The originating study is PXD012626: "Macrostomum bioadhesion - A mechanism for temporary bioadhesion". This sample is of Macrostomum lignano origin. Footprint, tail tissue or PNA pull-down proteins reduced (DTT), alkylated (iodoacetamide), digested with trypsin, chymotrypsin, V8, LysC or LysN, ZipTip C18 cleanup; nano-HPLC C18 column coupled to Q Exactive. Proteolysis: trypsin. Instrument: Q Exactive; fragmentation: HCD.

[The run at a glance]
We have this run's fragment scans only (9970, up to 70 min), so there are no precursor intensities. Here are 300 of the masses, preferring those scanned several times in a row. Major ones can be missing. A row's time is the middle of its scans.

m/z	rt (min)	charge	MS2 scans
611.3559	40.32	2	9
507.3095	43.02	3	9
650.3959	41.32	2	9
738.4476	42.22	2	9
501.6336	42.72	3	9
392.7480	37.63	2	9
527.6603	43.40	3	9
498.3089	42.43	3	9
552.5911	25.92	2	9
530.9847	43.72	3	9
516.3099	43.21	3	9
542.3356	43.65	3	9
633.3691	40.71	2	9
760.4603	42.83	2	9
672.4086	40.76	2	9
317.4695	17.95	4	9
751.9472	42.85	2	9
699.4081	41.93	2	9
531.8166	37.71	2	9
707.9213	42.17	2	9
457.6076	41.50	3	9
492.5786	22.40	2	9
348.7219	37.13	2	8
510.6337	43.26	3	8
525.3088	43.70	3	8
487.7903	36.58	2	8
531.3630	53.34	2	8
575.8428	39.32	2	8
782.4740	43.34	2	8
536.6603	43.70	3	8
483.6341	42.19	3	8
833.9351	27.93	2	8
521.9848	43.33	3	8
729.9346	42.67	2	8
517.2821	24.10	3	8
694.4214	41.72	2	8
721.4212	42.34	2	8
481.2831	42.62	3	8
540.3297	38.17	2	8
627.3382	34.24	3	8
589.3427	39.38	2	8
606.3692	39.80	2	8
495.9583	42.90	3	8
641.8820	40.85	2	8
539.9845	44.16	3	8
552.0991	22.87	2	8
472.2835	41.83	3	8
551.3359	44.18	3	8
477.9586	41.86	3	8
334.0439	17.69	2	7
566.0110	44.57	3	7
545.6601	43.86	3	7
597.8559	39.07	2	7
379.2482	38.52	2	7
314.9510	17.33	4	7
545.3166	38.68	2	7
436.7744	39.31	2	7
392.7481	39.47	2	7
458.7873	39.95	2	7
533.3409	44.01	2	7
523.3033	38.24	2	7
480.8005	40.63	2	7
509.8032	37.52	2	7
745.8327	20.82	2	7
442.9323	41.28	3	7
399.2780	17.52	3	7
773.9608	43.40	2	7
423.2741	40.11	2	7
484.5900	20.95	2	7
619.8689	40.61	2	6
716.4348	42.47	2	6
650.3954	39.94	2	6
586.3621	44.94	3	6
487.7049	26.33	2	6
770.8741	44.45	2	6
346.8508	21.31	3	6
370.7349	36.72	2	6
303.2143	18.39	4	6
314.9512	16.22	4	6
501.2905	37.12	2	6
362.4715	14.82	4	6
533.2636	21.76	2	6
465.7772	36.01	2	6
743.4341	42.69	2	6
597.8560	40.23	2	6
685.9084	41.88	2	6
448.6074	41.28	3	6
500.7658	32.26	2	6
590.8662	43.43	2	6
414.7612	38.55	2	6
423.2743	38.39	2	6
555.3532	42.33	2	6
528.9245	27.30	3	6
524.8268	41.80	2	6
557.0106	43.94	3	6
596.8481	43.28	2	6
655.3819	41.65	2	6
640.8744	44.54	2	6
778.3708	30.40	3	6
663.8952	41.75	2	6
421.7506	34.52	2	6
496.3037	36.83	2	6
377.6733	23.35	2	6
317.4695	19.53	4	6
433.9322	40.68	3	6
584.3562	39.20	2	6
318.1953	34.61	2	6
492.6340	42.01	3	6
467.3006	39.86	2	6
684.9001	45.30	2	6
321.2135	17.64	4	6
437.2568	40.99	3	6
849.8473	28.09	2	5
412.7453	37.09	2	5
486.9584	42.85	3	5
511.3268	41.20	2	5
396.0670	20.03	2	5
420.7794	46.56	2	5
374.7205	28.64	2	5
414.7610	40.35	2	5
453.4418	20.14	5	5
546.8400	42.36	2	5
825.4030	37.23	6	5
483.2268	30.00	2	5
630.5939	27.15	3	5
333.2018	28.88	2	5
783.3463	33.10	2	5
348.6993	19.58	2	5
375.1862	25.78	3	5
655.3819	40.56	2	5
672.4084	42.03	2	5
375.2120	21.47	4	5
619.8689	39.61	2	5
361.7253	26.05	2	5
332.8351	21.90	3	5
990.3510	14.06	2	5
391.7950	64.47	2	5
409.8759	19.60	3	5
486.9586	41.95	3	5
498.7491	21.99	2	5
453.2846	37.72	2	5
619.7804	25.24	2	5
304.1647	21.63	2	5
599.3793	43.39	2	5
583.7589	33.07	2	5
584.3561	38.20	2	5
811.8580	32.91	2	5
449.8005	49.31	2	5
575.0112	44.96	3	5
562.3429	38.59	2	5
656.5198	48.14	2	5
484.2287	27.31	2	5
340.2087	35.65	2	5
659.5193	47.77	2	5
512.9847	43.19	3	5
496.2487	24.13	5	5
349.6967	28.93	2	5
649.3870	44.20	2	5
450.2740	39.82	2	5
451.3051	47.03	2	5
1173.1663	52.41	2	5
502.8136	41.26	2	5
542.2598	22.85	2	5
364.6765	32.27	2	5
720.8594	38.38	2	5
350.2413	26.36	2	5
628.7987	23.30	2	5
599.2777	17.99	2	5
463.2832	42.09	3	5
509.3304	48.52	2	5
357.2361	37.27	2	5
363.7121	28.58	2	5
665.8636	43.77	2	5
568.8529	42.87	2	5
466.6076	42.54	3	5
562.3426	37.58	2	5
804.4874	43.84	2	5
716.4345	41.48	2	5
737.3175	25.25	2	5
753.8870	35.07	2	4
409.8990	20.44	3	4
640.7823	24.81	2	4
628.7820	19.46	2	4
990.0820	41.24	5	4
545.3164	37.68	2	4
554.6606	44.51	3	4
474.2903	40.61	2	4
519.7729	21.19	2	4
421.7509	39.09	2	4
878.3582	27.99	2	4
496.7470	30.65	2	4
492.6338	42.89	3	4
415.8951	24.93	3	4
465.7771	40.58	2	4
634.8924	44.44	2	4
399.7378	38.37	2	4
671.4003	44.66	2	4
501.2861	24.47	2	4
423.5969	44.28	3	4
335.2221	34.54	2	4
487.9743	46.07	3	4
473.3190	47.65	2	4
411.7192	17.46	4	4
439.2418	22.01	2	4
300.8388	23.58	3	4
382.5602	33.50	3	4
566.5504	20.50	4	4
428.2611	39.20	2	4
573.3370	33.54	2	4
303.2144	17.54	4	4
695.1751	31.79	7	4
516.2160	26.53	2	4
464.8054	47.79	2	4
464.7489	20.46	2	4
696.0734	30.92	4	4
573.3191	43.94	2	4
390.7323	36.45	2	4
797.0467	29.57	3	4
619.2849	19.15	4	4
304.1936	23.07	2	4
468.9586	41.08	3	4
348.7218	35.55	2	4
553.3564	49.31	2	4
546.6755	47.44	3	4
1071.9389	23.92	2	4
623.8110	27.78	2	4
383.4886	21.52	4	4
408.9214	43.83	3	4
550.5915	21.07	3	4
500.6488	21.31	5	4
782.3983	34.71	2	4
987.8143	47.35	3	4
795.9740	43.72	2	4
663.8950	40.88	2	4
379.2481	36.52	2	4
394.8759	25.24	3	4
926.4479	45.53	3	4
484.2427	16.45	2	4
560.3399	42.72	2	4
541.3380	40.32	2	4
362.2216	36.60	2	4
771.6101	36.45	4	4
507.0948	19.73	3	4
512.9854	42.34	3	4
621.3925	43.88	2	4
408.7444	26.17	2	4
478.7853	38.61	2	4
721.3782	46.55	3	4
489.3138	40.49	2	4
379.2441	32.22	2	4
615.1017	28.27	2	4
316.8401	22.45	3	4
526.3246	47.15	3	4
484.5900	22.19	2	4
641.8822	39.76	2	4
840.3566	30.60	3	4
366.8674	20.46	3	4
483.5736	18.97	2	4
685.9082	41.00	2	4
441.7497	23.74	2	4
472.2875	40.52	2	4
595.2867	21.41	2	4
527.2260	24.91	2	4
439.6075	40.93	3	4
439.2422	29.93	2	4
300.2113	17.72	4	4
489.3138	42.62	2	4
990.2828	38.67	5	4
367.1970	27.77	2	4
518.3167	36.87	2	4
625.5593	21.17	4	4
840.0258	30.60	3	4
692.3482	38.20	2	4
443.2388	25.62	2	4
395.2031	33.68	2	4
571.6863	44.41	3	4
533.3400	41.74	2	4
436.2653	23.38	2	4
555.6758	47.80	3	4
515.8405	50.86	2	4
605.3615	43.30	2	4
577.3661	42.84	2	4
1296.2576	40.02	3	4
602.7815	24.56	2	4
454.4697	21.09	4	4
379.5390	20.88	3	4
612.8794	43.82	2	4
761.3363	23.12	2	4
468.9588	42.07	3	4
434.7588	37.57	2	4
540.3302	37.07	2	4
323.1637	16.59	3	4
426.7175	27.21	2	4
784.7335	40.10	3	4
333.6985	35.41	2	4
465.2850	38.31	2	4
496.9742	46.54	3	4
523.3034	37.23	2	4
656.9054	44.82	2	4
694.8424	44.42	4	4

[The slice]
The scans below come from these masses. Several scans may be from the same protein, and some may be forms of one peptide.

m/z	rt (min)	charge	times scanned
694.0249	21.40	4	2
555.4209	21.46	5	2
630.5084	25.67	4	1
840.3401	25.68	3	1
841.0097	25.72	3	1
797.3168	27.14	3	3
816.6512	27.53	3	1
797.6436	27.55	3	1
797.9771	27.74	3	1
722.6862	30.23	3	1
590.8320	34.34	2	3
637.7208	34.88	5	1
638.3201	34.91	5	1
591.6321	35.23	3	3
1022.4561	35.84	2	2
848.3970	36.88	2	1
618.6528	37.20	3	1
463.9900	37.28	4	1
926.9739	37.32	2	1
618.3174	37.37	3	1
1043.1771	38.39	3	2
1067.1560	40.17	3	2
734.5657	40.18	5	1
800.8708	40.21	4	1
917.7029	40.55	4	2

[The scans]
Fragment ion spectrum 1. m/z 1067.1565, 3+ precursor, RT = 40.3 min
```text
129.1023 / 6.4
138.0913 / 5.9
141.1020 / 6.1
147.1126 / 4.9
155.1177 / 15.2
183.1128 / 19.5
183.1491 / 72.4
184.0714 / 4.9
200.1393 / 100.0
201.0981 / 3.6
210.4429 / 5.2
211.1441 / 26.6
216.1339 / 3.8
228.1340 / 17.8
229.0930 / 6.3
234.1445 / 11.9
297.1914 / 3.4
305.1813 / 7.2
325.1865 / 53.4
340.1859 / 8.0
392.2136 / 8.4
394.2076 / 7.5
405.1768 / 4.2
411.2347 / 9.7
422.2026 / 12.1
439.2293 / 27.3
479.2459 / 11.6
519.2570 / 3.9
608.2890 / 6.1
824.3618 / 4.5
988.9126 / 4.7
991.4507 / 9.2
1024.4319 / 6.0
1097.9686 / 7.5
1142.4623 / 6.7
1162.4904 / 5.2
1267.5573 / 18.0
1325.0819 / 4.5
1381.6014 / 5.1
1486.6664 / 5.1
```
Assignments:
147.1126 y1 +K
234.1445 y2 +S
305.1813 y3 +A
392.2136 y4 +S
479.2459 y5 +S
608.2890 y6 +E
824.3618 y8 +SE
1142.4623 y11 +SC(cam)A
988.9126 y19++
1024.4319 y20++ +A
1097.9686 y21++ +F
1162.4904 y22++ +E
1267.5573 y24++ +PI
1381.6014 y26++ +NN
1486.6664 y28++ +PI
991.4507 y28+++
228.1340 b2 +NL
325.1865 b3 +P
129.1023 y1-H2O
216.1339 y2-H2O
200.1393 a2
297.1914 a3
183.1491 int. LP-CO
201.0981 int. NN-CO
211.1441 int. LP
229.0930 int. NN
340.1859 int. PIE
439.2293 int. PINN
Possible identities:
  NLPINNPIEFASNFRTGGDSC(cam)ASEESSASK (very high, 99%)
Protein: SCO-spondin (BOX15_Mlig000138g1, A0A267FNX5)

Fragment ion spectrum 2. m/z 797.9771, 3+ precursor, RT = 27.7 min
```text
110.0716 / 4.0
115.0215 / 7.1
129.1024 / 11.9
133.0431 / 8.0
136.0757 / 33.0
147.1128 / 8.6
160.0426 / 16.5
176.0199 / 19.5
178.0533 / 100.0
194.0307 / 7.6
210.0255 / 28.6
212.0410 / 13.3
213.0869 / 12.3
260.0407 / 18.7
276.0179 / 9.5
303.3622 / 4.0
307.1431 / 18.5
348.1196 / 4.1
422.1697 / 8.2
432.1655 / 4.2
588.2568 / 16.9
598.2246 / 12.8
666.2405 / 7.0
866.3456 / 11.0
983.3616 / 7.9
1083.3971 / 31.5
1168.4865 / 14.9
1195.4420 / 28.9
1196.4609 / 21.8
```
Assignments:
147.1128 y1 +K
307.1431 y2 +C(cam)
422.1697 y3 +D
666.2405 y5 +ED
983.3616 y8 +TTD
1195.4420 y10 +PD
598.2246 y10++
432.1655 b3 +RC(cam)D
588.2568 b5 +GV
866.3456 b7 +YD
1083.3971 b9 +C(cam)G
129.1024 y1-H2O
213.0869 int. PD
133.0431 imm C(cam)
136.0757 imm Y
Possible identities:
  RC(cam)DGVYDC(cam)GLPDTTDEDDC(cam)K picked at isotope +1 (very high, 99%)
Protein: SCO-spondin (BOX15_Mlig000138g1, A0A267FNX5) (or a close relative)

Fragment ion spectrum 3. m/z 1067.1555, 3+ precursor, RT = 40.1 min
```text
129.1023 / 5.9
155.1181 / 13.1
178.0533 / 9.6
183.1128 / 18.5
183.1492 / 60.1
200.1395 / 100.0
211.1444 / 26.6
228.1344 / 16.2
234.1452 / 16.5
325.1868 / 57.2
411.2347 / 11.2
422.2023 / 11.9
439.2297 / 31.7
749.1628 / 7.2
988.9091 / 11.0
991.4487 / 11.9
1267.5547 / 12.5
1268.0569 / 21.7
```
The same precursor as scan 1 and at about the same time. Recurring here: scan 1's b2, b3, y2, y19++, y24++ and y28+++.
Assignments:
234.1452 y2 +SK
988.9091 y19++
1267.5547 y24++
991.4487 y28+++
228.1344 b2 +NL
325.1868 b3 +P
129.1023 y1-H2O
200.1395 a2
183.1492 int. LP-CO
211.1444 int. LP
439.2297 int. PINN
1268.0569 y24++ isotope
Possible identities:
  NLPINNPIEFASNFRTGGDSC(cam)ASEESSASK (low, 60%)
Protein: SCO-spondin (BOX15_Mlig000138g1, A0A267FNX5), if the peptide is right

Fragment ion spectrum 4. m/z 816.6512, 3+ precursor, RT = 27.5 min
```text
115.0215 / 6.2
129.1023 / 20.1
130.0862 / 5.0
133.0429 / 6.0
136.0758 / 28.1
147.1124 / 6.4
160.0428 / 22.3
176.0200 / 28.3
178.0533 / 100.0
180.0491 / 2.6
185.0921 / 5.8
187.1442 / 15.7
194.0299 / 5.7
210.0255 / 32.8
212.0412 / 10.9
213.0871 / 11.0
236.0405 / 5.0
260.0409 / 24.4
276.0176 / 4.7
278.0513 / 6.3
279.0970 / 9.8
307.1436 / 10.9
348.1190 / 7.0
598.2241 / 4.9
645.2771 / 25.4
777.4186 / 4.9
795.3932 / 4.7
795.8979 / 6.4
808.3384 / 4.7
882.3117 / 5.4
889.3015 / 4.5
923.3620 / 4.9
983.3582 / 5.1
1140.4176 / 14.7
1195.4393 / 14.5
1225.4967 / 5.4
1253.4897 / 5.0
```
Assignments:
147.1124 y1 +K
307.1436 y2 +C(cam)
882.3117 y7
983.3582 y8 +T
1195.4393 y10 +PD
598.2241 y10++
645.2771 b5
808.3384 b6 +Y
923.3620 b7 +D
1140.4176 b9 +C(cam)G
1253.4897 b10 +L
129.1023 y1-H2O
130.0862 y1-NH3
133.0429 imm C(cam)
136.0758 imm Y
Possible identities:
  (cam)-RC(cam)DGVYDC(cam)GLPDTTDEDDC(cam)K (very low, 35%)
Protein: SCO-spondin (BOX15_Mlig000138g1, A0A267FNX5) (or a close relative), if the peptide is right

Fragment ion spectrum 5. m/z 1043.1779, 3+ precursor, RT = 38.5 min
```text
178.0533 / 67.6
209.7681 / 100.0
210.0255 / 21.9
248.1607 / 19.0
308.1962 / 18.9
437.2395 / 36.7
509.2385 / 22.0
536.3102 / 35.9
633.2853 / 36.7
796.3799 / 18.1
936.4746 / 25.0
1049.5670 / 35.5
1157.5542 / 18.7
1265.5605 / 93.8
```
Assignments:
248.1607 y2 +TK
509.2385 y4 +TC(cam)
1265.5605 y11
633.2853 y11++
1157.5542 y21++
796.3799 b9-NH3
308.1962 int. LPP
437.2395 int. PPIE
536.3102 int. PPIEV
Possible identities:
  SDANAALGLPPIEVSAQNIPC(cam)GSQQVTC(cam)TK picked at isotope +1 (low, 60%)
Protein: SCO-spondin (BOX15_Mlig000138g1, A0A267FNX5), if the peptide is right

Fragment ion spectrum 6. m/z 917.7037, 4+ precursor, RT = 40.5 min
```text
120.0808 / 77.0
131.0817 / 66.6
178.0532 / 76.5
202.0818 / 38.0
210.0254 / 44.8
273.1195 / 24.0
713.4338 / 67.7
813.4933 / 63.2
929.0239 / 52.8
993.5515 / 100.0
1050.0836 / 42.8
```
Assignments:
713.4338 y13++
813.4933 y15++ +SI
929.0239 y17++ +C(cam)A
993.5515 y18++ +E
1050.0836 y19++ +I
273.1195 b3 +SAN
131.0817 a2
202.0818 int. NS
120.0808 imm F
Possible identities:
  SANSAEDVATC(cam)SNNFIEC(cam)ASIGGLGLQTNRIRIK picked at isotope +1 (low, 55%)
Protein: SCO-spondin (BOX15_Mlig000138g1, A0A267FNX5), if the peptide is right

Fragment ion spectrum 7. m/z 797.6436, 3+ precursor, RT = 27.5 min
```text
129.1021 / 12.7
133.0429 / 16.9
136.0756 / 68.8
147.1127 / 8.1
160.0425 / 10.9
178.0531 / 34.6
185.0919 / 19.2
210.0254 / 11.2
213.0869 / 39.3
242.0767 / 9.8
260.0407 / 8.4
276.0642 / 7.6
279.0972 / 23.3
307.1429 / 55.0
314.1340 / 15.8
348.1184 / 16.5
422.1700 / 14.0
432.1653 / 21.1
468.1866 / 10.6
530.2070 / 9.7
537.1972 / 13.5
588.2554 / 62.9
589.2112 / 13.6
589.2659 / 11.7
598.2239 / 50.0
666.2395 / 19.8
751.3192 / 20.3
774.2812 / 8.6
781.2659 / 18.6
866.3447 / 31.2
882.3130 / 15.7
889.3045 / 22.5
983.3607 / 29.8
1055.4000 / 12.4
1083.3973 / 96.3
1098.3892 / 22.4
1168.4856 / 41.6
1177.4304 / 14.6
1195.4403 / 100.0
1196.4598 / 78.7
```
Assignments:
147.1127 y1 +K
307.1429 y2 +C(cam)
422.1700 y3 +D
537.1972 y4 +D
666.2395 y5 +E
781.2659 y6 +D
882.3130 y7 +T
983.3607 y8 +T
1098.3892 y9 +D
1195.4403 y10 +P
598.2239 y10++
432.1653 b3 +RC(cam)D
588.2554 b5 +GV
751.3192 b6 +Y
866.3447 b7 +D
1083.3973 b9 +C(cam)G
129.1021 y1-H2O
1177.4304 y10-H2O
1055.4000 a9
185.0919 int. PD-CO
213.0869 int. PD
276.0642 int. C(cam)D
279.0972 int. YD
314.1340 int. PDT
530.2070 int. PDTTD
133.0429 imm C(cam)
136.0756 imm Y
Possible identities:
  RC(cam)DGVYDC(cam)GLPDTTDEDDC(cam)K (very high, 99%)
Protein: SCO-spondin (BOX15_Mlig000138g1, A0A267FNX5) (or a close relative)

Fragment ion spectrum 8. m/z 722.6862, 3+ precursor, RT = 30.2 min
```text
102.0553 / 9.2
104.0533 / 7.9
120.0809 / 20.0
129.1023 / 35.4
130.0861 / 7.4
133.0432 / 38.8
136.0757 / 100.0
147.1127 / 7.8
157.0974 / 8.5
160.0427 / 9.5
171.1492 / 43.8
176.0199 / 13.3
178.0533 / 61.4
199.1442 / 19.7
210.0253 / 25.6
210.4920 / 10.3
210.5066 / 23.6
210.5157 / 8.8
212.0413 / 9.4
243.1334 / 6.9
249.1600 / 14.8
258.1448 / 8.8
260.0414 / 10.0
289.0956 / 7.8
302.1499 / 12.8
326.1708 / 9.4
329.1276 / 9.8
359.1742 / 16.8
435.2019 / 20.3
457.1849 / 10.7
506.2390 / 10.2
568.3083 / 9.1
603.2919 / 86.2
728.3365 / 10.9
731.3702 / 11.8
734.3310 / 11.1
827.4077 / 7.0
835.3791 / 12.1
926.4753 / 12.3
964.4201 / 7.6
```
Assignments:
147.1127 y1 +K
435.2019 y3 +C(cam)Q
506.2390 y4 +A
603.2919 y5 +P
302.1499 y5++
734.3310 y6 +M
835.3791 y7 +T
964.4201 y8 +E
199.1442 b2 +VV
359.1742 b3 +C(cam)
827.4077 b7
926.4753 b8 +V
129.1023 y1-H2O
130.0861 y1-NH3
258.1448 y2-NH3
171.1492 a2
243.1334 int. LE
289.0956 int. C(cam)Q
329.1276 int. PAC(cam)
457.1849 int. PAC(cam)Q
568.3083 int. PKDQV
731.3702 int. PKDQVY
102.0553 imm E
104.0533 imm M
133.0432 imm C(cam)
136.0757 imm Y
Possible identities:
  VVC(cam)PKDQVYLETMPAC(cam)QK (very high, 99%)
Protein: SCO-spondin (BOX15_Mlig000138g1, A0A267FNX5)

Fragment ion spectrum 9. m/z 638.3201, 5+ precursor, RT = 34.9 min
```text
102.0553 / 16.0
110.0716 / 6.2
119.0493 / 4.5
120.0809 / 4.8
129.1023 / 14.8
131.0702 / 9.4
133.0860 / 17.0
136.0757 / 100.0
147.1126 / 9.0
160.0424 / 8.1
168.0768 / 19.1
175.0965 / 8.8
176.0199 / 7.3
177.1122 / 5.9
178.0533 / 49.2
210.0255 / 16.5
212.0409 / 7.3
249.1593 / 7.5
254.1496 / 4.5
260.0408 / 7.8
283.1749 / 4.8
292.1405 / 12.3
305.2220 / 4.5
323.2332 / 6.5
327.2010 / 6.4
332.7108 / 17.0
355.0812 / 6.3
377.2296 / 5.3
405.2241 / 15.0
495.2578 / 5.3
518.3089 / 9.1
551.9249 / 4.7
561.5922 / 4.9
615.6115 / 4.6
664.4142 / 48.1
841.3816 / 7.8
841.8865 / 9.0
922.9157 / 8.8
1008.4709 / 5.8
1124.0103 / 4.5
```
Assignments:
147.1126 y1 +K
664.4142 y6
332.7108 y6++
841.3816 b15++
922.9157 b16++ +Y
615.6115 b16+++
129.1023 y1-H2O
292.1405 int. PGH
405.2241 int. LPGH
518.3089 int. PGHIL
102.0553 imm E
110.0716 imm H
136.0757 imm Y
841.8865 b15++ isotope
Possible identities:
  KADGSC(cam)VAKPHC(cam)PC(cam)IYLGTEYLPGHILK picked at isotope +3 (low, 60%)
Protein: SCO-spondin (BOX15_Mlig000138g1, A0A267FNX5), if the peptide is right

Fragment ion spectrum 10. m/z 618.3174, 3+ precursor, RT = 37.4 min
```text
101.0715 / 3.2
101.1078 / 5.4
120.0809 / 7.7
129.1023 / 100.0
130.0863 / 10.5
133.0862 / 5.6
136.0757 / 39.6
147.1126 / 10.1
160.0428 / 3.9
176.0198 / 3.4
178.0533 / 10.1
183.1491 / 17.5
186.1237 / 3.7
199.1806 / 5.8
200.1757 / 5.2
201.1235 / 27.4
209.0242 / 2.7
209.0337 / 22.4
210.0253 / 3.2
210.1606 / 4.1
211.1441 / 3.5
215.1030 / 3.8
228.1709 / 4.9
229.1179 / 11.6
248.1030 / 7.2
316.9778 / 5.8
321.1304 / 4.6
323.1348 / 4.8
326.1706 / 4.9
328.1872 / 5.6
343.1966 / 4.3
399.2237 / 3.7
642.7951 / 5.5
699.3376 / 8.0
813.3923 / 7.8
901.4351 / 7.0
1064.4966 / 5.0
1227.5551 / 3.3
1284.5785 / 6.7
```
Assignments:
147.1126 y1 +K
901.4351 y6
1064.4966 y7 +Y
1227.5551 y8 +Y
1284.5785 y9 +G
642.7951 y9++
699.3376 y10++ +L
813.3923 y12++ +DI
228.1709 b2 +KV
343.1966 b3 +D
129.1023 y1-H2O
130.0863 y1-NH3
210.1606 b2-H2O
211.1441 b2-NH3
326.1706 b3-NH3
101.1078 a1
200.1757 a2
328.1872 int. VDI
399.2237 int. DILG
101.0715 imm Q
120.0809 imm F
136.0757 imm Y
Possible identities:
  KVDILGYYYRFC(cam)QK (very high, 99%)
Protein: SCO-spondin (BOX15_Mlig000138g1, A0A267FNX5)

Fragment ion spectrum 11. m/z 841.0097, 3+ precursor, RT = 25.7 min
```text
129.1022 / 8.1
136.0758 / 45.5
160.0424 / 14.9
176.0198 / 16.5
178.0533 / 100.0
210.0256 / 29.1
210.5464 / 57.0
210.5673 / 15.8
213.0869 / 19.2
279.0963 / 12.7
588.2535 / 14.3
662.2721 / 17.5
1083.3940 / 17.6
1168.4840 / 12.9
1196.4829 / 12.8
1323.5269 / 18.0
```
Assignments:
1323.5269 y11
662.2721 y11++
588.2535 b5
1083.3940 b9
1196.4829 b10 +L
129.1022 y1-H2O
1168.4840 a10
136.0758 imm Y
Possible identities:
  RC(cam)DGVYDC(cam)GLPDTTDEDDC(cam)KK picked at isotope +2 (low, 60%)
Protein: SCO-spondin (BOX15_Mlig000138g1, A0A267FNX5) (or a close relative), if the peptide is right

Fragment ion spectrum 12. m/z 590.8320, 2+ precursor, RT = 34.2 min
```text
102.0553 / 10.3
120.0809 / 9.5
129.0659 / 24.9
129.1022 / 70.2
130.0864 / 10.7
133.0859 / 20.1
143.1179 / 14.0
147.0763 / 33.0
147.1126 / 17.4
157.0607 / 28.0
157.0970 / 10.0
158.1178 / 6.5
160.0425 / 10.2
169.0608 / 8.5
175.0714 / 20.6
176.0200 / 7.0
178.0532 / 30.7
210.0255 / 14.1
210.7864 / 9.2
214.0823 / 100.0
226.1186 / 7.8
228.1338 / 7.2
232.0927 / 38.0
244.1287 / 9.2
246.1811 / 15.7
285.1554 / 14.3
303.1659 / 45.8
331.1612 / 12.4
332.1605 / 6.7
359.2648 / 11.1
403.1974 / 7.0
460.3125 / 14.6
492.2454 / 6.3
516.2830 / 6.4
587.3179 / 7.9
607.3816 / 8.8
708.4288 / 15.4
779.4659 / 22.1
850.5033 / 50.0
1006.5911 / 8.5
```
Assignments:
147.1126 y1 +K
246.1811 y2 +V
359.2648 y3 +L
460.3125 y4 +T
607.3816 y5 +F
708.4288 y6 +T
779.4659 y7 +A
850.5033 y8 +A
1006.5911 y10 +GV
175.0714 b2 +SS
232.0927 b3 +G
331.1612 b4 +V
129.1022 y1-H2O
130.0864 y1-NH3
157.0607 b2-H2O
214.0823 b3-H2O
147.0763 a2
303.1659 a4
157.0970 int. GV
226.1186 int. SGV-H2O
228.1338 int. GVA
244.1287 int. SGV
120.0809 imm F
Possible identities:
  SSGVAATFTLVK (very high, 99%)
Protein: SCO-spondin (BOX15_Mlig000138g1, A0A267FNX5)

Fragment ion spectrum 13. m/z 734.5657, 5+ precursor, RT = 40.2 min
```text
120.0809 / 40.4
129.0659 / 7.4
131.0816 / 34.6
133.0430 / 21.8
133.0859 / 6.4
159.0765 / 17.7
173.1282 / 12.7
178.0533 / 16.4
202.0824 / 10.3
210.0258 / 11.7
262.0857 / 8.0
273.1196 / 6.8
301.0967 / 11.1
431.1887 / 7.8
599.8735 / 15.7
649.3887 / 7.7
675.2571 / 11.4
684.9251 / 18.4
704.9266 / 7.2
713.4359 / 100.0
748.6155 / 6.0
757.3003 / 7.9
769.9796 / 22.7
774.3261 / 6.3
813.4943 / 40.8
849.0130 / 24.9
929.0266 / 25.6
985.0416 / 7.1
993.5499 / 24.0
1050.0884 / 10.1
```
Assignments:
599.8735 y10++
684.9251 y12++ +GL
713.4359 y13++ +G
769.9796 y14++ +I
813.4943 y15++ +S
849.0130 y16++ +A
929.0266 y17++ +C(cam)
993.5499 y18++ +E
1050.0884 y19++ +I
159.0765 b2 +SA
273.1196 b3 +N
431.1887 b5 +SA
675.2571 b7 +ED
774.3261 b8 +V
704.9266 y13-NH3++
985.0416 y18-NH3++
757.3003 b8-NH3
131.0816 a2
202.0824 int. NS
262.0857 int. TC(cam)
120.0809 imm F
133.0430 imm C(cam)
Possible identities:
  SANSAEDVATC(cam)SNNFIEC(cam)ASIGGLGLQTNRIRIK picked at isotope +2 (high, 85%)
Protein: SCO-spondin (BOX15_Mlig000138g1, A0A267FNX5)

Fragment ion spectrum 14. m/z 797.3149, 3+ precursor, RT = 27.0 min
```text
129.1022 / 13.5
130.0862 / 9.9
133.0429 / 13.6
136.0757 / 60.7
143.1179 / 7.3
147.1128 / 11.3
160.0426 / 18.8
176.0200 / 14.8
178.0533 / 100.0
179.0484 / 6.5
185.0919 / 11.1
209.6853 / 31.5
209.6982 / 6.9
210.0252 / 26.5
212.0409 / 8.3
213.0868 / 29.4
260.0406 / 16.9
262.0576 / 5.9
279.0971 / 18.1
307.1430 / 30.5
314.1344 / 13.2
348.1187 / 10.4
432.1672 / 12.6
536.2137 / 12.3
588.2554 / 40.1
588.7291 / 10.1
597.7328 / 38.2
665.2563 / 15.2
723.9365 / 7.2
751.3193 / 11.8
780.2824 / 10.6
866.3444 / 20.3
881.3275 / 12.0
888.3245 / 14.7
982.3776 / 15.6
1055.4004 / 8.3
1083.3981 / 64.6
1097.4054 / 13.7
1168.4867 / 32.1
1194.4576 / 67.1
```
Assignments:
147.1128 y1 +K
307.1430 y2 +C(cam)
536.2137 y4 +ND
665.2563 y5 +E
780.2824 y6 +D
881.3275 y7 +T
982.3776 y8 +T
1097.4054 y9 +D
1194.4576 y10 +P
597.7328 y10++
432.1672 b3 +RC(cam)D
588.2554 b5 +GV
751.3193 b6 +Y
866.3444 b7 +D
1083.3981 b9 +C(cam)G
129.1022 y1-H2O
130.0862 y1-NH3
588.7291 y10-H2O++
1055.4004 a9
185.0919 int. PD-CO
213.0868 int. PD
279.0971 int. YD
314.1344 int. PDT
133.0429 imm C(cam)
136.0757 imm Y
Possible identities:
  RC(cam)DGVYDC(cam)GLPDTTDENDC(cam)K (very high, 99%)
Protein: SCO-spondin (BOX15_Mlig000138g1, A0A267FNX5)

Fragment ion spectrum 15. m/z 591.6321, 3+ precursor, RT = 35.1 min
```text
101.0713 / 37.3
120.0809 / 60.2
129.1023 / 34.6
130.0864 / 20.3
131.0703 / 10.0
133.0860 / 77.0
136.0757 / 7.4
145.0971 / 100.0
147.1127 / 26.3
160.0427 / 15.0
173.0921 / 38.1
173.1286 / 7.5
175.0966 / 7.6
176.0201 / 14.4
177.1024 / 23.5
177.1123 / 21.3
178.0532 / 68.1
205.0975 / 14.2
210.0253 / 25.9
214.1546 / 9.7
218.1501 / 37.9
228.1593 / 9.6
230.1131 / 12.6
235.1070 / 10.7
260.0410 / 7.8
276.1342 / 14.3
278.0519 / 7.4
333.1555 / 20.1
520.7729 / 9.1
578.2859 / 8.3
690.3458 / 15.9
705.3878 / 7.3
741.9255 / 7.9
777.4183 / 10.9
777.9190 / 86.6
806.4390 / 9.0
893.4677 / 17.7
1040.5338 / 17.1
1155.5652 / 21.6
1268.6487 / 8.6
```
Assignments:
147.1127 y1 +K
705.3878 y6
806.4390 y7 +T
893.4677 y8 +S
1040.5338 y9 +F
520.7729 y9++
1155.5652 y10 +D
578.2859 y10++
1268.6487 y11 +I
173.0921 b2 +TA
230.1131 b3 +G
129.1023 y1-H2O
130.0864 y1-NH3
690.3458 y12-NH3++
145.0971 a2
276.1342 int. AGF
333.1555 int. GFQ
101.0713 imm Q
120.0809 imm F
Possible identities:
  TAGFQIDFSTDSRLSK (very high, 99%)
Protein: SCO-spondin (BOX15_Mlig000138g1, A0A267FNX5)

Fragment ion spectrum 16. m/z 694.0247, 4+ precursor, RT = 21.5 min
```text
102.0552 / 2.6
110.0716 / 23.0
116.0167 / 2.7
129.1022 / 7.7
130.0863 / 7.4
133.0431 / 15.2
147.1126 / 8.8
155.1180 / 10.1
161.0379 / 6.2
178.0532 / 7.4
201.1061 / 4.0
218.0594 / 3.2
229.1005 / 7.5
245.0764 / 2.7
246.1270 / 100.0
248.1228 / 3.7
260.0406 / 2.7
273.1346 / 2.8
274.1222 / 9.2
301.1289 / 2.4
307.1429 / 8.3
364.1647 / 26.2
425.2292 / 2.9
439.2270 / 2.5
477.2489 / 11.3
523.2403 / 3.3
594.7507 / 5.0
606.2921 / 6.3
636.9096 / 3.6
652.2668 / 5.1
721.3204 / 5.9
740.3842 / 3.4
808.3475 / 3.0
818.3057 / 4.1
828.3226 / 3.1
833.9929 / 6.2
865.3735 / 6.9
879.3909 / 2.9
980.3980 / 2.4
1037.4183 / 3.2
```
Assignments:
147.1126 y1 +K
307.1429 y2 +C(cam)
364.1647 y3 +G
477.2489 y4 +I
606.2921 y5 +E
721.3204 y6 +D
808.3475 y7 +S
865.3735 y8 +G
980.3980 y9 +D
1037.4183 y10 +G
833.9929 y22+++
274.1222 b2 +C(cam)I
740.3842 b6
439.2270 b7++ +H
636.9096 b16+++
129.1022 y1-H2O
130.0863 y1-NH3
133.0431 a1
246.1270 a2
218.0594 int. C(cam)G
245.0764 int. DE
102.0552 imm E
110.0716 imm H
Possible identities:
  C(cam)IPRVNHC(cam)DGHDDC(cam)GDGSDEIGC(cam)K (very high, 99%)
Protein: SCO-spondin (BOX15_Mlig000138g1, A0A267FNX5)

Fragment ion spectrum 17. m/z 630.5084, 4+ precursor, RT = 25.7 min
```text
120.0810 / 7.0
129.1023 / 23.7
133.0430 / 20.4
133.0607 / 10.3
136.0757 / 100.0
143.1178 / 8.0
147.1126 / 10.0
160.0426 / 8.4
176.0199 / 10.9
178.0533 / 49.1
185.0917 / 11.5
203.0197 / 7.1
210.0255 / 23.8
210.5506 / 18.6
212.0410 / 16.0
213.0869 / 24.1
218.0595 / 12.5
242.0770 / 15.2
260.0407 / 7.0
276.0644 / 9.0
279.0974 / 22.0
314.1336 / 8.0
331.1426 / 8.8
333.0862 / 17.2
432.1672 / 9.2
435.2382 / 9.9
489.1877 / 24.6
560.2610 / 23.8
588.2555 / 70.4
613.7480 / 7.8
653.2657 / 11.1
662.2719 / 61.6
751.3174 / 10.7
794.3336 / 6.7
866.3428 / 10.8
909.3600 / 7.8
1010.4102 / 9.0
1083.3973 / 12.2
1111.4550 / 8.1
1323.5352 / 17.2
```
Relative to scan 7, this peptide measures about 128.10 Da heavier. Shared peaks include scan 7's b3, b5, b6, b7, b9 and y1. Moved by the same mass: scan 7's y2 to 435.2382 (y3 here), y5 to 794.3336 (y6 here), y6 to 909.3600 (y7 here), y7 to 1010.4102 (y8 here), y8 to 1111.4550 (y9 here).
Assignments:
147.1126 y1 +K
435.2382 y3 +C(cam)K
794.3336 y6 +EDD
909.3600 y7 +D
1010.4102 y8 +T
1111.4550 y9 +T
613.7480 y10++ +D
1323.5352 y11 +P
662.2719 y11++
432.1672 b3 +RC(cam)D
489.1877 b4 +G
588.2555 b5 +V
751.3174 b6 +Y
866.3428 b7 +D
1083.3973 b9 +C(cam)G
129.1023 y1-H2O
653.2657 y11-H2O++
560.2610 a5
185.0917 int. PD-CO
213.0869 int. PD
218.0595 int. C(cam)G
276.0644 int. C(cam)D
279.0974 int. YD
314.1336 int. PDT
331.1426 int. C(cam)GL
333.0862 int. C(cam)DG
133.0430 imm C(cam)
136.0757 imm Y
Possible identities:
  RC(cam)DGVYDC(cam)GLPDTTDEDDC(cam)KK (very high, 99%)
Protein: SCO-spondin (BOX15_Mlig000138g1, A0A267FNX5) (or a close relative)

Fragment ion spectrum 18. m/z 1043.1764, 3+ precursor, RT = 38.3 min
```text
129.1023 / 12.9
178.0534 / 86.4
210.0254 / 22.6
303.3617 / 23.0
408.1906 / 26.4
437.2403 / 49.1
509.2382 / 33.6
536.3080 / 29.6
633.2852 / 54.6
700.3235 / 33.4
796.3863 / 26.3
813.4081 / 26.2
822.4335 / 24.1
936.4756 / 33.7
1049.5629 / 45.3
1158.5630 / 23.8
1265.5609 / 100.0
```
Assignments:
408.1906 y3 +C(cam)TK
509.2382 y4 +T
1265.5609 y11
633.2852 y11++
700.3235 b8
813.4081 b9 +L
129.1023 y1-H2O
796.3863 b9-NH3
437.2403 int. PPIE
536.3080 int. PPIEV
Possible identities:
  SDANAALGLPPIEVSAQNIPC(cam)GSQQVTC(cam)TK picked at isotope +1 (low, 55%)
Protein: SCO-spondin (BOX15_Mlig000138g1, A0A267FNX5), if the peptide is right

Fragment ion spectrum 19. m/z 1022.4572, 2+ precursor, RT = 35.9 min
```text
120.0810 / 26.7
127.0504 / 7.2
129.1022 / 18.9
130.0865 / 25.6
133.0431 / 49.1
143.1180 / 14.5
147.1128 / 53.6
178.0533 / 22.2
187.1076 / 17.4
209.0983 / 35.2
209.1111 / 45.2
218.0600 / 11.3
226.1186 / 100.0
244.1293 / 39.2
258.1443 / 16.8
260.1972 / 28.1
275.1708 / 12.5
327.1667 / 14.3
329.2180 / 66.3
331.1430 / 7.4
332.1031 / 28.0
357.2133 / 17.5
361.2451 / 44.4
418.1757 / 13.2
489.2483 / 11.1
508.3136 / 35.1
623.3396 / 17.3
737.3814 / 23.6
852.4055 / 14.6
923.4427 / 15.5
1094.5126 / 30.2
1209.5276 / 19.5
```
Assignments:
147.1128 y1 +K
260.1972 y2 +I
361.2451 y3 +T
508.3136 y4 +F
623.3396 y5 +D
737.3814 y6 +N
852.4055 y7 +D
923.4427 y8 +A
1094.5126 y10 +GN
1209.5276 y11 +D
187.1076 b2 +VS
244.1293 b3 +G
357.2133 b4 +L
129.1022 y1-H2O
130.0865 y1-NH3
226.1186 b3-H2O
329.2180 a4
218.0600 int. C(cam)G
258.1443 int. SGL
331.1430 int. GLC(cam)
332.1031 int. C(cam)GN
418.1757 int. SGLC(cam)
120.0810 imm F
133.0431 imm C(cam)
Possible identities:
  VSGLC(cam)GNFDGNADNDFTIK (very high, 99%)
Protein: SCO-spondin (BOX15_Mlig000138g1, A0A267FNX5)

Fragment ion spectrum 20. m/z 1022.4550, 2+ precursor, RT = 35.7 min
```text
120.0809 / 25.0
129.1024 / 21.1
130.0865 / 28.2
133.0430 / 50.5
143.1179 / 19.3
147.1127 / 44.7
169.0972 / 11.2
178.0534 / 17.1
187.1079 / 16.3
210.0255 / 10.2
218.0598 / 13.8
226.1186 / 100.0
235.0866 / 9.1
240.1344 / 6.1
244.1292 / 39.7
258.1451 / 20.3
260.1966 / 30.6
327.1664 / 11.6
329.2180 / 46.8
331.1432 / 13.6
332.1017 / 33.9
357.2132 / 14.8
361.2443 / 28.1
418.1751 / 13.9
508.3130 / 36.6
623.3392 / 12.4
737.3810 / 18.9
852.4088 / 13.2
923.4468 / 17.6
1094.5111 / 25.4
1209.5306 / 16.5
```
The same precursor as scan 19 and at about the same time. Recurring here: that scan's y3, y4, y5, y6, y7, y8, y10 and y11.
Assignments:
147.1127 y1 +K
260.1966 y2 +I
361.2443 y3 +T
508.3130 y4 +F
623.3392 y5 +D
737.3810 y6 +N
852.4088 y7 +D
923.4468 y8 +A
1094.5111 y10 +GN
1209.5306 y11 +D
187.1079 b2 +VS
244.1292 b3 +G
357.2132 b4 +L
129.1024 y1-H2O
130.0865 y1-NH3
169.0972 b2-H2O
226.1186 b3-H2O
329.2180 a4
218.0598 int. C(cam)G
240.1344 int. SGL-H2O
258.1451 int. SGL
331.1432 int. GLC(cam)
332.1017 int. C(cam)GN
418.1751 int. SGLC(cam)
120.0809 imm F
133.0430 imm C(cam)
Possible identities:
  VSGLC(cam)GNFDGNADNDFTIK (very high, 99%)
Protein: SCO-spondin (BOX15_Mlig000138g1, A0A267FNX5)

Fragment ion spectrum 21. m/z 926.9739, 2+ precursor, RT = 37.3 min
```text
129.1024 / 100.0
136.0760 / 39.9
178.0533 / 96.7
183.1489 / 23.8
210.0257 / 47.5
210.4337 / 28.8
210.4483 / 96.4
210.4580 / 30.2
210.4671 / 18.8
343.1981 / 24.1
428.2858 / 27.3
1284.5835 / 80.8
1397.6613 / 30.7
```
Assignments:
1284.5835 y9
1397.6613 y10 +L
343.1981 b3 +KVD
129.1024 y1-H2O
136.0760 imm Y
Possible identities:
  KVDILGYYYRFC(cam)QK (low, 60%)
Protein: SCO-spondin (BOX15_Mlig000138g1, A0A267FNX5), if the peptide is right

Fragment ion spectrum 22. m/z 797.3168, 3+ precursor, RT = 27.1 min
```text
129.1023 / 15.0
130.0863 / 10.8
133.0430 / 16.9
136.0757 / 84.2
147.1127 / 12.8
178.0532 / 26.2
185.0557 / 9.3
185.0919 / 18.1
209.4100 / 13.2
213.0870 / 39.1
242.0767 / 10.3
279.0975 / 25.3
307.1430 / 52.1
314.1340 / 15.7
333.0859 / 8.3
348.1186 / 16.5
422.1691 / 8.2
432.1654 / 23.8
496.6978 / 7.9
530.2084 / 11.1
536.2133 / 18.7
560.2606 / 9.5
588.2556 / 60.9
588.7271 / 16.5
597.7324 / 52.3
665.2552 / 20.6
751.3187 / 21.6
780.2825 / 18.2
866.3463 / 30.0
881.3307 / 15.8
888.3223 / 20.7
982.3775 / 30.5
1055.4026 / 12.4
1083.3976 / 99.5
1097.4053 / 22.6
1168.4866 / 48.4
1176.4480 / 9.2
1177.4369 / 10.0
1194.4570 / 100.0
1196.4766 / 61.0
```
Same precursor as scan 14 and at about the same time. The peaks in common include scan 14's y4, y5, y6, y7, y8, y9, y10 and y10++.
Assignments:
147.1127 y1 +K
307.1430 y2 +C(cam)
422.1691 y3 +D
536.2133 y4 +N
665.2552 y5 +E
780.2825 y6 +D
881.3307 y7 +T
982.3775 y8 +T
1097.4053 y9 +D
1194.4570 y10 +P
597.7324 y10++
432.1654 b3 +RC(cam)D
588.2556 b5 +GV
751.3187 b6 +Y
866.3463 b7 +D
1083.3976 b9 +C(cam)G
1196.4766 b10 +L
129.1023 y1-H2O
130.0863 y1-NH3
1176.4480 y10-H2O
1177.4369 y10-NH3
588.7271 y10-H2O++
560.2606 a5
1055.4026 a9
1168.4866 a10
185.0919 int. PD-CO
213.0870 int. PD
279.0975 int. YD
314.1340 int. PDT
333.0859 int. C(cam)DG
530.2084 int. PDTTD
133.0430 imm C(cam)
136.0757 imm Y
Possible identities:
  RC(cam)DGVYDC(cam)GLPDTTDENDC(cam)K (very high, 99%)
Protein: SCO-spondin (BOX15_Mlig000138g1, A0A267FNX5)

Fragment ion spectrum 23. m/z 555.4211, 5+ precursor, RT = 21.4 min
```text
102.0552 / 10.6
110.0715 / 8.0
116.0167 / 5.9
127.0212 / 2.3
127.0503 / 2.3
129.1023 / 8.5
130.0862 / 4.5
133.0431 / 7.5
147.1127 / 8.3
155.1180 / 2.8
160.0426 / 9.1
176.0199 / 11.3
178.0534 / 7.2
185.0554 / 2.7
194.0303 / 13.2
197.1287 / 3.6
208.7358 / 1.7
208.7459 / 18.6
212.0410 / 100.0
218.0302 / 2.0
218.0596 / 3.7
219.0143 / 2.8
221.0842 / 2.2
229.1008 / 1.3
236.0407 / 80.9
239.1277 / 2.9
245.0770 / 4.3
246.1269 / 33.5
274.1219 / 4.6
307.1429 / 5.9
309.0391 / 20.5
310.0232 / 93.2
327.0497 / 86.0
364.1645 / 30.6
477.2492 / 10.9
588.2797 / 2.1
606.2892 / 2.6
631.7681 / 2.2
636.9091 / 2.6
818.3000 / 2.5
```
The same neutral mass as scan 16, at another charge and at about the same time. The peaks in common include that scan's b2, b16+++, y1, y2, y3, y4 and y5.
Assignments:
147.1127 y1 +K
307.1429 y2 +C(cam)
364.1645 y3 +G
477.2492 y4 +I
239.1277 y4++
606.2892 y5 +E
274.1219 b2 +C(cam)I
636.9091 b16+++
129.1023 y1-H2O
130.0862 y1-NH3
588.2797 y5-H2O
133.0431 a1
246.1269 a2
102.0552 imm E
110.0715 imm H
Possible identities:
  C(cam)IPRVNHC(cam)DGHDDC(cam)GDGSDEIGC(cam)K (high, 90%)
Protein: SCO-spondin (BOX15_Mlig000138g1, A0A267FNX5)

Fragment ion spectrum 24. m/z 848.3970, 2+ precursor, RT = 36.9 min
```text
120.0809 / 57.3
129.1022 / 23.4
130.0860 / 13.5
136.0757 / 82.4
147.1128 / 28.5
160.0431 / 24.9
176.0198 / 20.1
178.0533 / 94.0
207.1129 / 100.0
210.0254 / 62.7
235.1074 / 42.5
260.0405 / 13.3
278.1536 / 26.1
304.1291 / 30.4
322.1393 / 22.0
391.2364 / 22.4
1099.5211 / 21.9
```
Assignments:
147.1128 y1 +K
278.1536 y2 +M
391.2364 y3 +L
1099.5211 y9
235.1074 b2 +AY
322.1393 b3 +S
129.1022 y1-H2O
130.0860 y1-NH3
304.1291 b3-H2O
207.1129 a2
120.0809 imm F
136.0757 imm Y
Possible identities:
  AYSFQGSC(cam)QYILMK (high, 90%)
Protein: SCO-spondin (BOX15_Mlig000138g1, A0A267FNX5)

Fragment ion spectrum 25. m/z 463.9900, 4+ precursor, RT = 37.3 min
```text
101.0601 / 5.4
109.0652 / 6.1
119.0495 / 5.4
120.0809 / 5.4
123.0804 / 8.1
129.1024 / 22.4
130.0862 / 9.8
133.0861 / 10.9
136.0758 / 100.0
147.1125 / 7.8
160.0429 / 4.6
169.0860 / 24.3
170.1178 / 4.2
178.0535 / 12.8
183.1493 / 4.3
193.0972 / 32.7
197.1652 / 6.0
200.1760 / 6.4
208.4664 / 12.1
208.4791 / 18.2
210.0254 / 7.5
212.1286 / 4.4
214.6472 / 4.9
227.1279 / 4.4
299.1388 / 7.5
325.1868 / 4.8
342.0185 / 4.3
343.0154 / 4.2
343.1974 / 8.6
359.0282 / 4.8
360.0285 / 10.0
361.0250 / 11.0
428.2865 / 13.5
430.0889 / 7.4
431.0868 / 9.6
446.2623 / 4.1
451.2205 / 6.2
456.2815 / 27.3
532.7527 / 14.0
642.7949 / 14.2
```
Same neutral mass as scan 10, at another charge and at about the same time. Shared peaks include scan 10's b3, y1 and y9++.
Assignments:
147.1125 y1 +K
451.2205 y6++
532.7527 y7++ +Y
642.7949 y9++ +GY
343.1974 b3 +KVD
456.2815 b4 +I
129.1024 y1-H2O
130.0862 y1-NH3
325.1868 b3-H2O
200.1760 a2
428.2865 a4
120.0809 imm F
136.0758 imm Y
Possible identities:
  KVDILGYYYRFC(cam)QK (high, 90%)
Protein: SCO-spondin (BOX15_Mlig000138g1, A0A267FNX5)

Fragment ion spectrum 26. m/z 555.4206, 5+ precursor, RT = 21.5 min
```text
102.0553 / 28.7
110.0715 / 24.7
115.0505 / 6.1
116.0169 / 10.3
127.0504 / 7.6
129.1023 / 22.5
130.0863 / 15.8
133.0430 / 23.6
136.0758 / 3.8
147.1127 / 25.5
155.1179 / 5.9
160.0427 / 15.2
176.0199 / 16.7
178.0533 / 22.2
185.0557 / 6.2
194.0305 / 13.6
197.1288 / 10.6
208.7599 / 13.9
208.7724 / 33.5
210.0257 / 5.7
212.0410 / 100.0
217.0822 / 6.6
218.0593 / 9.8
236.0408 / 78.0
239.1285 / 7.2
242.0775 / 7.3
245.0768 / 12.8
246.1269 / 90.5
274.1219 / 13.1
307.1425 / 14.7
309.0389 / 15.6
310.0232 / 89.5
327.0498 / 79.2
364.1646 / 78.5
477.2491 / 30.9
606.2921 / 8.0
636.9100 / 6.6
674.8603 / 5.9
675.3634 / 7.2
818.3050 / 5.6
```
The same precursor as scan 23 and at about the same time. Recurring here: that scan's b2, b16+++, y1, y2, y3, y4, y4++ and y5.
Assignments:
147.1127 y1 +K
307.1425 y2 +C(cam)
364.1646 y3 +G
477.2491 y4 +I
239.1285 y4++
606.2921 y5 +E
274.1219 b2 +C(cam)I
636.9100 b16+++
129.1023 y1-H2O
130.0863 y1-NH3
133.0430 a1
246.1269 a2
102.0553 imm E
110.0715 imm H
Possible identities:
  C(cam)IPRVNHC(cam)DGHDDC(cam)GDGSDEIGC(cam)K (high, 90%)
Protein: SCO-spondin (BOX15_Mlig000138g1, A0A267FNX5)

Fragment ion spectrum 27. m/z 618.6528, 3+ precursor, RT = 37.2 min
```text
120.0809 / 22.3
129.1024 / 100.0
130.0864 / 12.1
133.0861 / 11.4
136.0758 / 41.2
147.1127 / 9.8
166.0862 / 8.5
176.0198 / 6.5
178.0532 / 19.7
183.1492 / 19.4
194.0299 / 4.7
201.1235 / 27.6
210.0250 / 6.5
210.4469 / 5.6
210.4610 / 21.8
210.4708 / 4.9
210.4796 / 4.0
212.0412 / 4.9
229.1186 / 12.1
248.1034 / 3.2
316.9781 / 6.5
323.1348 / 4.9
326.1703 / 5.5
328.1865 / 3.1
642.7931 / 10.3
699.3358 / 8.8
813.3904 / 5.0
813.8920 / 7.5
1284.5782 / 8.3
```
Assignments:
147.1127 y1 +K
1284.5782 y9
642.7931 y9++
699.3358 y10++ +L
813.3904 y12++ +DI
129.1024 y1-H2O
130.0864 y1-NH3
326.1703 b3-NH3
328.1865 int. VDI
120.0809 imm F
136.0758 imm Y
813.8920 y12++ isotope
Possible identities:
  KVDILGYYYRFC(cam)QK picked at isotope +1 (high, 90%)
Protein: SCO-spondin (BOX15_Mlig000138g1, A0A267FNX5)

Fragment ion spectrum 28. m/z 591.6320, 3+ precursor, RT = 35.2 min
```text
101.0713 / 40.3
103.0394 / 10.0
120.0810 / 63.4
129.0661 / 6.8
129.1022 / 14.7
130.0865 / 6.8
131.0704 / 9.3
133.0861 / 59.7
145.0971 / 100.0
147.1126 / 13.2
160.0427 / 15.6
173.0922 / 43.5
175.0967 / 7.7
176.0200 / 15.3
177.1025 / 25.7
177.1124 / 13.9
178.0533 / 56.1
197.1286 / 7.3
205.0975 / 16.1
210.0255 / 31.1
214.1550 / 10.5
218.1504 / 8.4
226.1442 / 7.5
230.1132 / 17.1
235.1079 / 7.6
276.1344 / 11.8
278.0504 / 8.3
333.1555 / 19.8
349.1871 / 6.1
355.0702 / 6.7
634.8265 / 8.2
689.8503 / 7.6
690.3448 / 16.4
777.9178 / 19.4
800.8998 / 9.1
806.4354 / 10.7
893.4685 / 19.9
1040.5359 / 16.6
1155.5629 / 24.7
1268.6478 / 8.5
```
Same precursor as scan 15 and at about the same time. Shared peaks include scan 15's b2, b3, y1, y7, y8, y9, y10 and y11.
Assignments:
147.1126 y1 +K
806.4354 y7
893.4685 y8 +S
1040.5359 y9 +F
1155.5629 y10 +D
1268.6478 y11 +I
634.8265 y11++
800.8998 y14++ +GFQ
173.0922 b2 +TA
230.1132 b3 +G
129.1022 y1-H2O
130.0865 y1-NH3
689.8503 y12-H2O++
690.3448 y12-NH3++
145.0971 a2
129.0661 int. AG
177.1025 int. GF-CO
205.0975 int. GF
235.1079 int. FS
276.1344 int. FQ
333.1555 int. GFQ
101.0713 imm Q
120.0810 imm F
Possible identities:
  TAGFQIDFSTDSRLSK (very high, 99%)
Protein: SCO-spondin (BOX15_Mlig000138g1, A0A267FNX5)

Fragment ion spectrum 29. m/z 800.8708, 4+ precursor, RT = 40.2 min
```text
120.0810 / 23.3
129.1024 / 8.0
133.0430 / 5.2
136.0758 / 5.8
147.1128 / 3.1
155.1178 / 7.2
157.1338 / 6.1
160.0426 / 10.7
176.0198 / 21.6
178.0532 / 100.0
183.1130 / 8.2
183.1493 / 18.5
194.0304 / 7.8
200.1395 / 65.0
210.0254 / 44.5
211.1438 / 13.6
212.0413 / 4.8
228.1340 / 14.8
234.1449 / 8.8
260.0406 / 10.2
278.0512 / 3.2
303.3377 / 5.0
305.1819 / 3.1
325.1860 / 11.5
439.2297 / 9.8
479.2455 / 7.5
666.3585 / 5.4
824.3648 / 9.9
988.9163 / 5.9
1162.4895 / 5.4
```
Assignments:
147.1128 y1 +K
234.1449 y2 +S
305.1819 y3 +A
479.2455 y5 +SS
824.3648 y8 +SEE
988.9163 y19++
1162.4895 y22++ +EFA
228.1340 b2 +NL
325.1860 b3 +P
666.3585 b6 +INN
129.1024 y1-H2O
200.1395 a2
439.2297 int. PINN
120.0810 imm F
133.0430 imm C(cam)
Possible identities:
  NLPINNPIEFASNFRTGGDSC(cam)ASEESSASK picked at isotope +1 (high, 90%)
Protein: SCO-spondin (BOX15_Mlig000138g1, A0A267FNX5)

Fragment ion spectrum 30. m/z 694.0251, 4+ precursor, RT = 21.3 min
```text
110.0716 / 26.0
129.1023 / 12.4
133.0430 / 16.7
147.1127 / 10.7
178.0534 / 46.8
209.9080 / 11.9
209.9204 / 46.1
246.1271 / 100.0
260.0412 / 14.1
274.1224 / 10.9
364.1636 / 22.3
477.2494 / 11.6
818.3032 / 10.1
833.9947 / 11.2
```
The same precursor as scan 16 and at about the same time. Recurring here: scan 16's b2, y1, y3, y4 and y22+++.
Assignments:
147.1127 y1 +K
364.1636 y3 +GC(cam)
477.2494 y4 +I
833.9947 y22+++
274.1224 b2 +C(cam)I
129.1023 y1-H2O
133.0430 a1
246.1271 a2
110.0716 imm H
Possible identities:
  C(cam)IPRVNHC(cam)DGHDDC(cam)GDGSDEIGC(cam)K (low, 60%)
Protein: SCO-spondin (BOX15_Mlig000138g1, A0A267FNX5), if the peptide is right

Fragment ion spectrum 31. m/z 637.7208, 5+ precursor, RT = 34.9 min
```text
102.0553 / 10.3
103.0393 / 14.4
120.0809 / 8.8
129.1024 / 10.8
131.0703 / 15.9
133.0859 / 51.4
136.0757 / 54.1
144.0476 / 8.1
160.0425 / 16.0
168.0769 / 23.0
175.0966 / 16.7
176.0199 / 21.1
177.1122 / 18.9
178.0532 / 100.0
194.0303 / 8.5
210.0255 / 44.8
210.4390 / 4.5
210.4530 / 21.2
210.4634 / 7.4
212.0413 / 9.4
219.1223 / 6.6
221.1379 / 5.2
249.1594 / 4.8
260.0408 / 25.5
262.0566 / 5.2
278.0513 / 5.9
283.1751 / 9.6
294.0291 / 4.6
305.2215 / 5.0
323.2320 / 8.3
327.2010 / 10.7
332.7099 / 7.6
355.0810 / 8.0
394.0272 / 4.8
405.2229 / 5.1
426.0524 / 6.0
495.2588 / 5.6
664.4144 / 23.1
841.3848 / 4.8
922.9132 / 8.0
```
Assignments:
664.4144 y6
332.7099 y6++
841.3848 b15++
922.9132 b16++ +Y
129.1024 y1-H2O
102.0553 imm E
136.0757 imm Y
Possible identities:
  KADGSC(cam)VAKPHC(cam)PC(cam)IYLGTEYLPGHILK (low, 60%)
Protein: SCO-spondin (BOX15_Mlig000138g1, A0A267FNX5), if the peptide is right

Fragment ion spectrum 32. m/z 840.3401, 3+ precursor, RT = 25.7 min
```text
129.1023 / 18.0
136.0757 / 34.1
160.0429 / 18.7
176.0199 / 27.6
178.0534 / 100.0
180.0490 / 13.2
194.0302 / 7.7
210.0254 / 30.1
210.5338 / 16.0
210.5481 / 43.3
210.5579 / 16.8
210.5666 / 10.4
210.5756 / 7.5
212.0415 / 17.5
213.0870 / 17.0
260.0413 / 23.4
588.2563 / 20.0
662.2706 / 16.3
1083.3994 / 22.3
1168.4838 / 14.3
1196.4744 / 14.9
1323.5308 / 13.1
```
Same neutral mass as scan 17, at another charge and at about the same time. Recurring here: that scan's b5, b9, y11 and y11++.
Assignments:
1323.5308 y11
662.2706 y11++
588.2563 b5
1083.3994 b9
1196.4744 b10 +L
129.1023 y1-H2O
1168.4838 a10
136.0757 imm Y
Possible identities:
  RC(cam)DGVYDC(cam)GLPDTTDEDDC(cam)KK (low, 60%)
Protein: SCO-spondin (BOX15_Mlig000138g1, A0A267FNX5) (or a close relative), if the peptide is right

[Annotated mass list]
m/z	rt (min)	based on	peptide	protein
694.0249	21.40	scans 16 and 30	C(cam)IPRVNHC(cam)DGHDDC(cam)GDGSDEIGC(cam)K	SCO-spondin (A0A267FNX5)
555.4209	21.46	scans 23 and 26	C(cam)IPRVNHC(cam)DGHDDC(cam)GDGSDEIGC(cam)K	SCO-spondin (A0A267FNX5)
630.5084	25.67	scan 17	RC(cam)DGVYDC(cam)GLPDTTDEDDC(cam)KK	SCO-spondin (A0A267FNX5) (or a close relative)
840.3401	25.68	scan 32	RC(cam)DGVYDC(cam)GLPDTTDEDDC(cam)KK (uncertain)	SCO-spondin (A0A267FNX5) (or a close relative), if the peptide is right
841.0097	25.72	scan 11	RC(cam)DGVYDC(cam)GLPDTTDEDDC(cam)KK picked at isotope +2 (uncertain)	SCO-spondin (A0A267FNX5) (or a close relative), if the peptide is right
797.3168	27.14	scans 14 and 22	RC(cam)DGVYDC(cam)GLPDTTDENDC(cam)K	SCO-spondin (A0A267FNX5)
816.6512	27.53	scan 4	(cam)-RC(cam)DGVYDC(cam)GLPDTTDEDDC(cam)K (only a guess)	SCO-spondin (A0A267FNX5) (or a close relative), if the peptide is right
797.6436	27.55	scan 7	RC(cam)DGVYDC(cam)GLPDTTDEDDC(cam)K	SCO-spondin (A0A267FNX5) (or a close relative)
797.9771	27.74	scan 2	RC(cam)DGVYDC(cam)GLPDTTDEDDC(cam)K picked at isotope +1	SCO-spondin (A0A267FNX5) (or a close relative)
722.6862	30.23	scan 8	VVC(cam)PKDQVYLETMPAC(cam)QK	SCO-spondin (A0A267FNX5)
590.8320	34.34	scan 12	SSGVAATFTLVK	SCO-spondin (A0A267FNX5)
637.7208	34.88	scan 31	KADGSC(cam)VAKPHC(cam)PC(cam)IYLGTEYLPGHILK (uncertain)	SCO-spondin (A0A267FNX5), if the peptide is right
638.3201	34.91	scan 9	KADGSC(cam)VAKPHC(cam)PC(cam)IYLGTEYLPGHILK picked at isotope +3 (uncertain)	SCO-spondin (A0A267FNX5), if the peptide is right
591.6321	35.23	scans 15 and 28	TAGFQIDFSTDSRLSK	SCO-spondin (A0A267FNX5)
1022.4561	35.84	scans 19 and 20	VSGLC(cam)GNFDGNADNDFTIK	SCO-spondin (A0A267FNX5)
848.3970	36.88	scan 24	AYSFQGSC(cam)QYILMK	SCO-spondin (A0A267FNX5)
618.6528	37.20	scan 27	KVDILGYYYRFC(cam)QK picked at isotope +1	SCO-spondin (A0A267FNX5)
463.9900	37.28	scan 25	KVDILGYYYRFC(cam)QK	SCO-spondin (A0A267FNX5)
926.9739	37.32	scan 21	KVDILGYYYRFC(cam)QK (uncertain)	SCO-spondin (A0A267FNX5), if the peptide is right
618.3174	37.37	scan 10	KVDILGYYYRFC(cam)QK	SCO-spondin (A0A267FNX5)
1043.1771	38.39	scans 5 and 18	SDANAALGLPPIEVSAQNIPC(cam)GSQQVTC(cam)TK picked at isotope +1 (uncertain)	SCO-spondin (A0A267FNX5), if the peptide is right
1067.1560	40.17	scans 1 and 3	NLPINNPIEFASNFRTGGDSC(cam)ASEESSASK	SCO-spondin (A0A267FNX5)
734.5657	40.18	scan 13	SANSAEDVATC(cam)SNNFIEC(cam)ASIGGLGLQTNRIRIK picked at isotope +2	SCO-spondin (A0A267FNX5)
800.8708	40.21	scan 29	NLPINNPIEFASNFRTGGDSC(cam)ASEESSASK picked at isotope +1	SCO-spondin (A0A267FNX5)
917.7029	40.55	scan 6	SANSAEDVATC(cam)SNNFIEC(cam)ASIGGLGLQTNRIRIK picked at isotope +1 (uncertain)	SCO-spondin (A0A267FNX5), if the peptide is right

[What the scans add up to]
- Scans 1, 2, 7, 8, 10, 12, 13, 14, 15, 16, 17, 19, 20, 22, 23, 24, 25, 26, 27, 28 and 29: 12 peptides of SCO-spondin (BOX15_Mlig000138g1, A0A267FNX5). These scans cover residues 858-871, 898-913, 1018-1035, 1130-1143, 1243-1291, 1588-1608, 1627-1650 and 1890-1935 of its 5093 residues. 2 of the peptides could also come from a close relative. Scans 3, 4, 5, 6, 9, 11, 18, 21, 30, 31 and 32 may belong here too.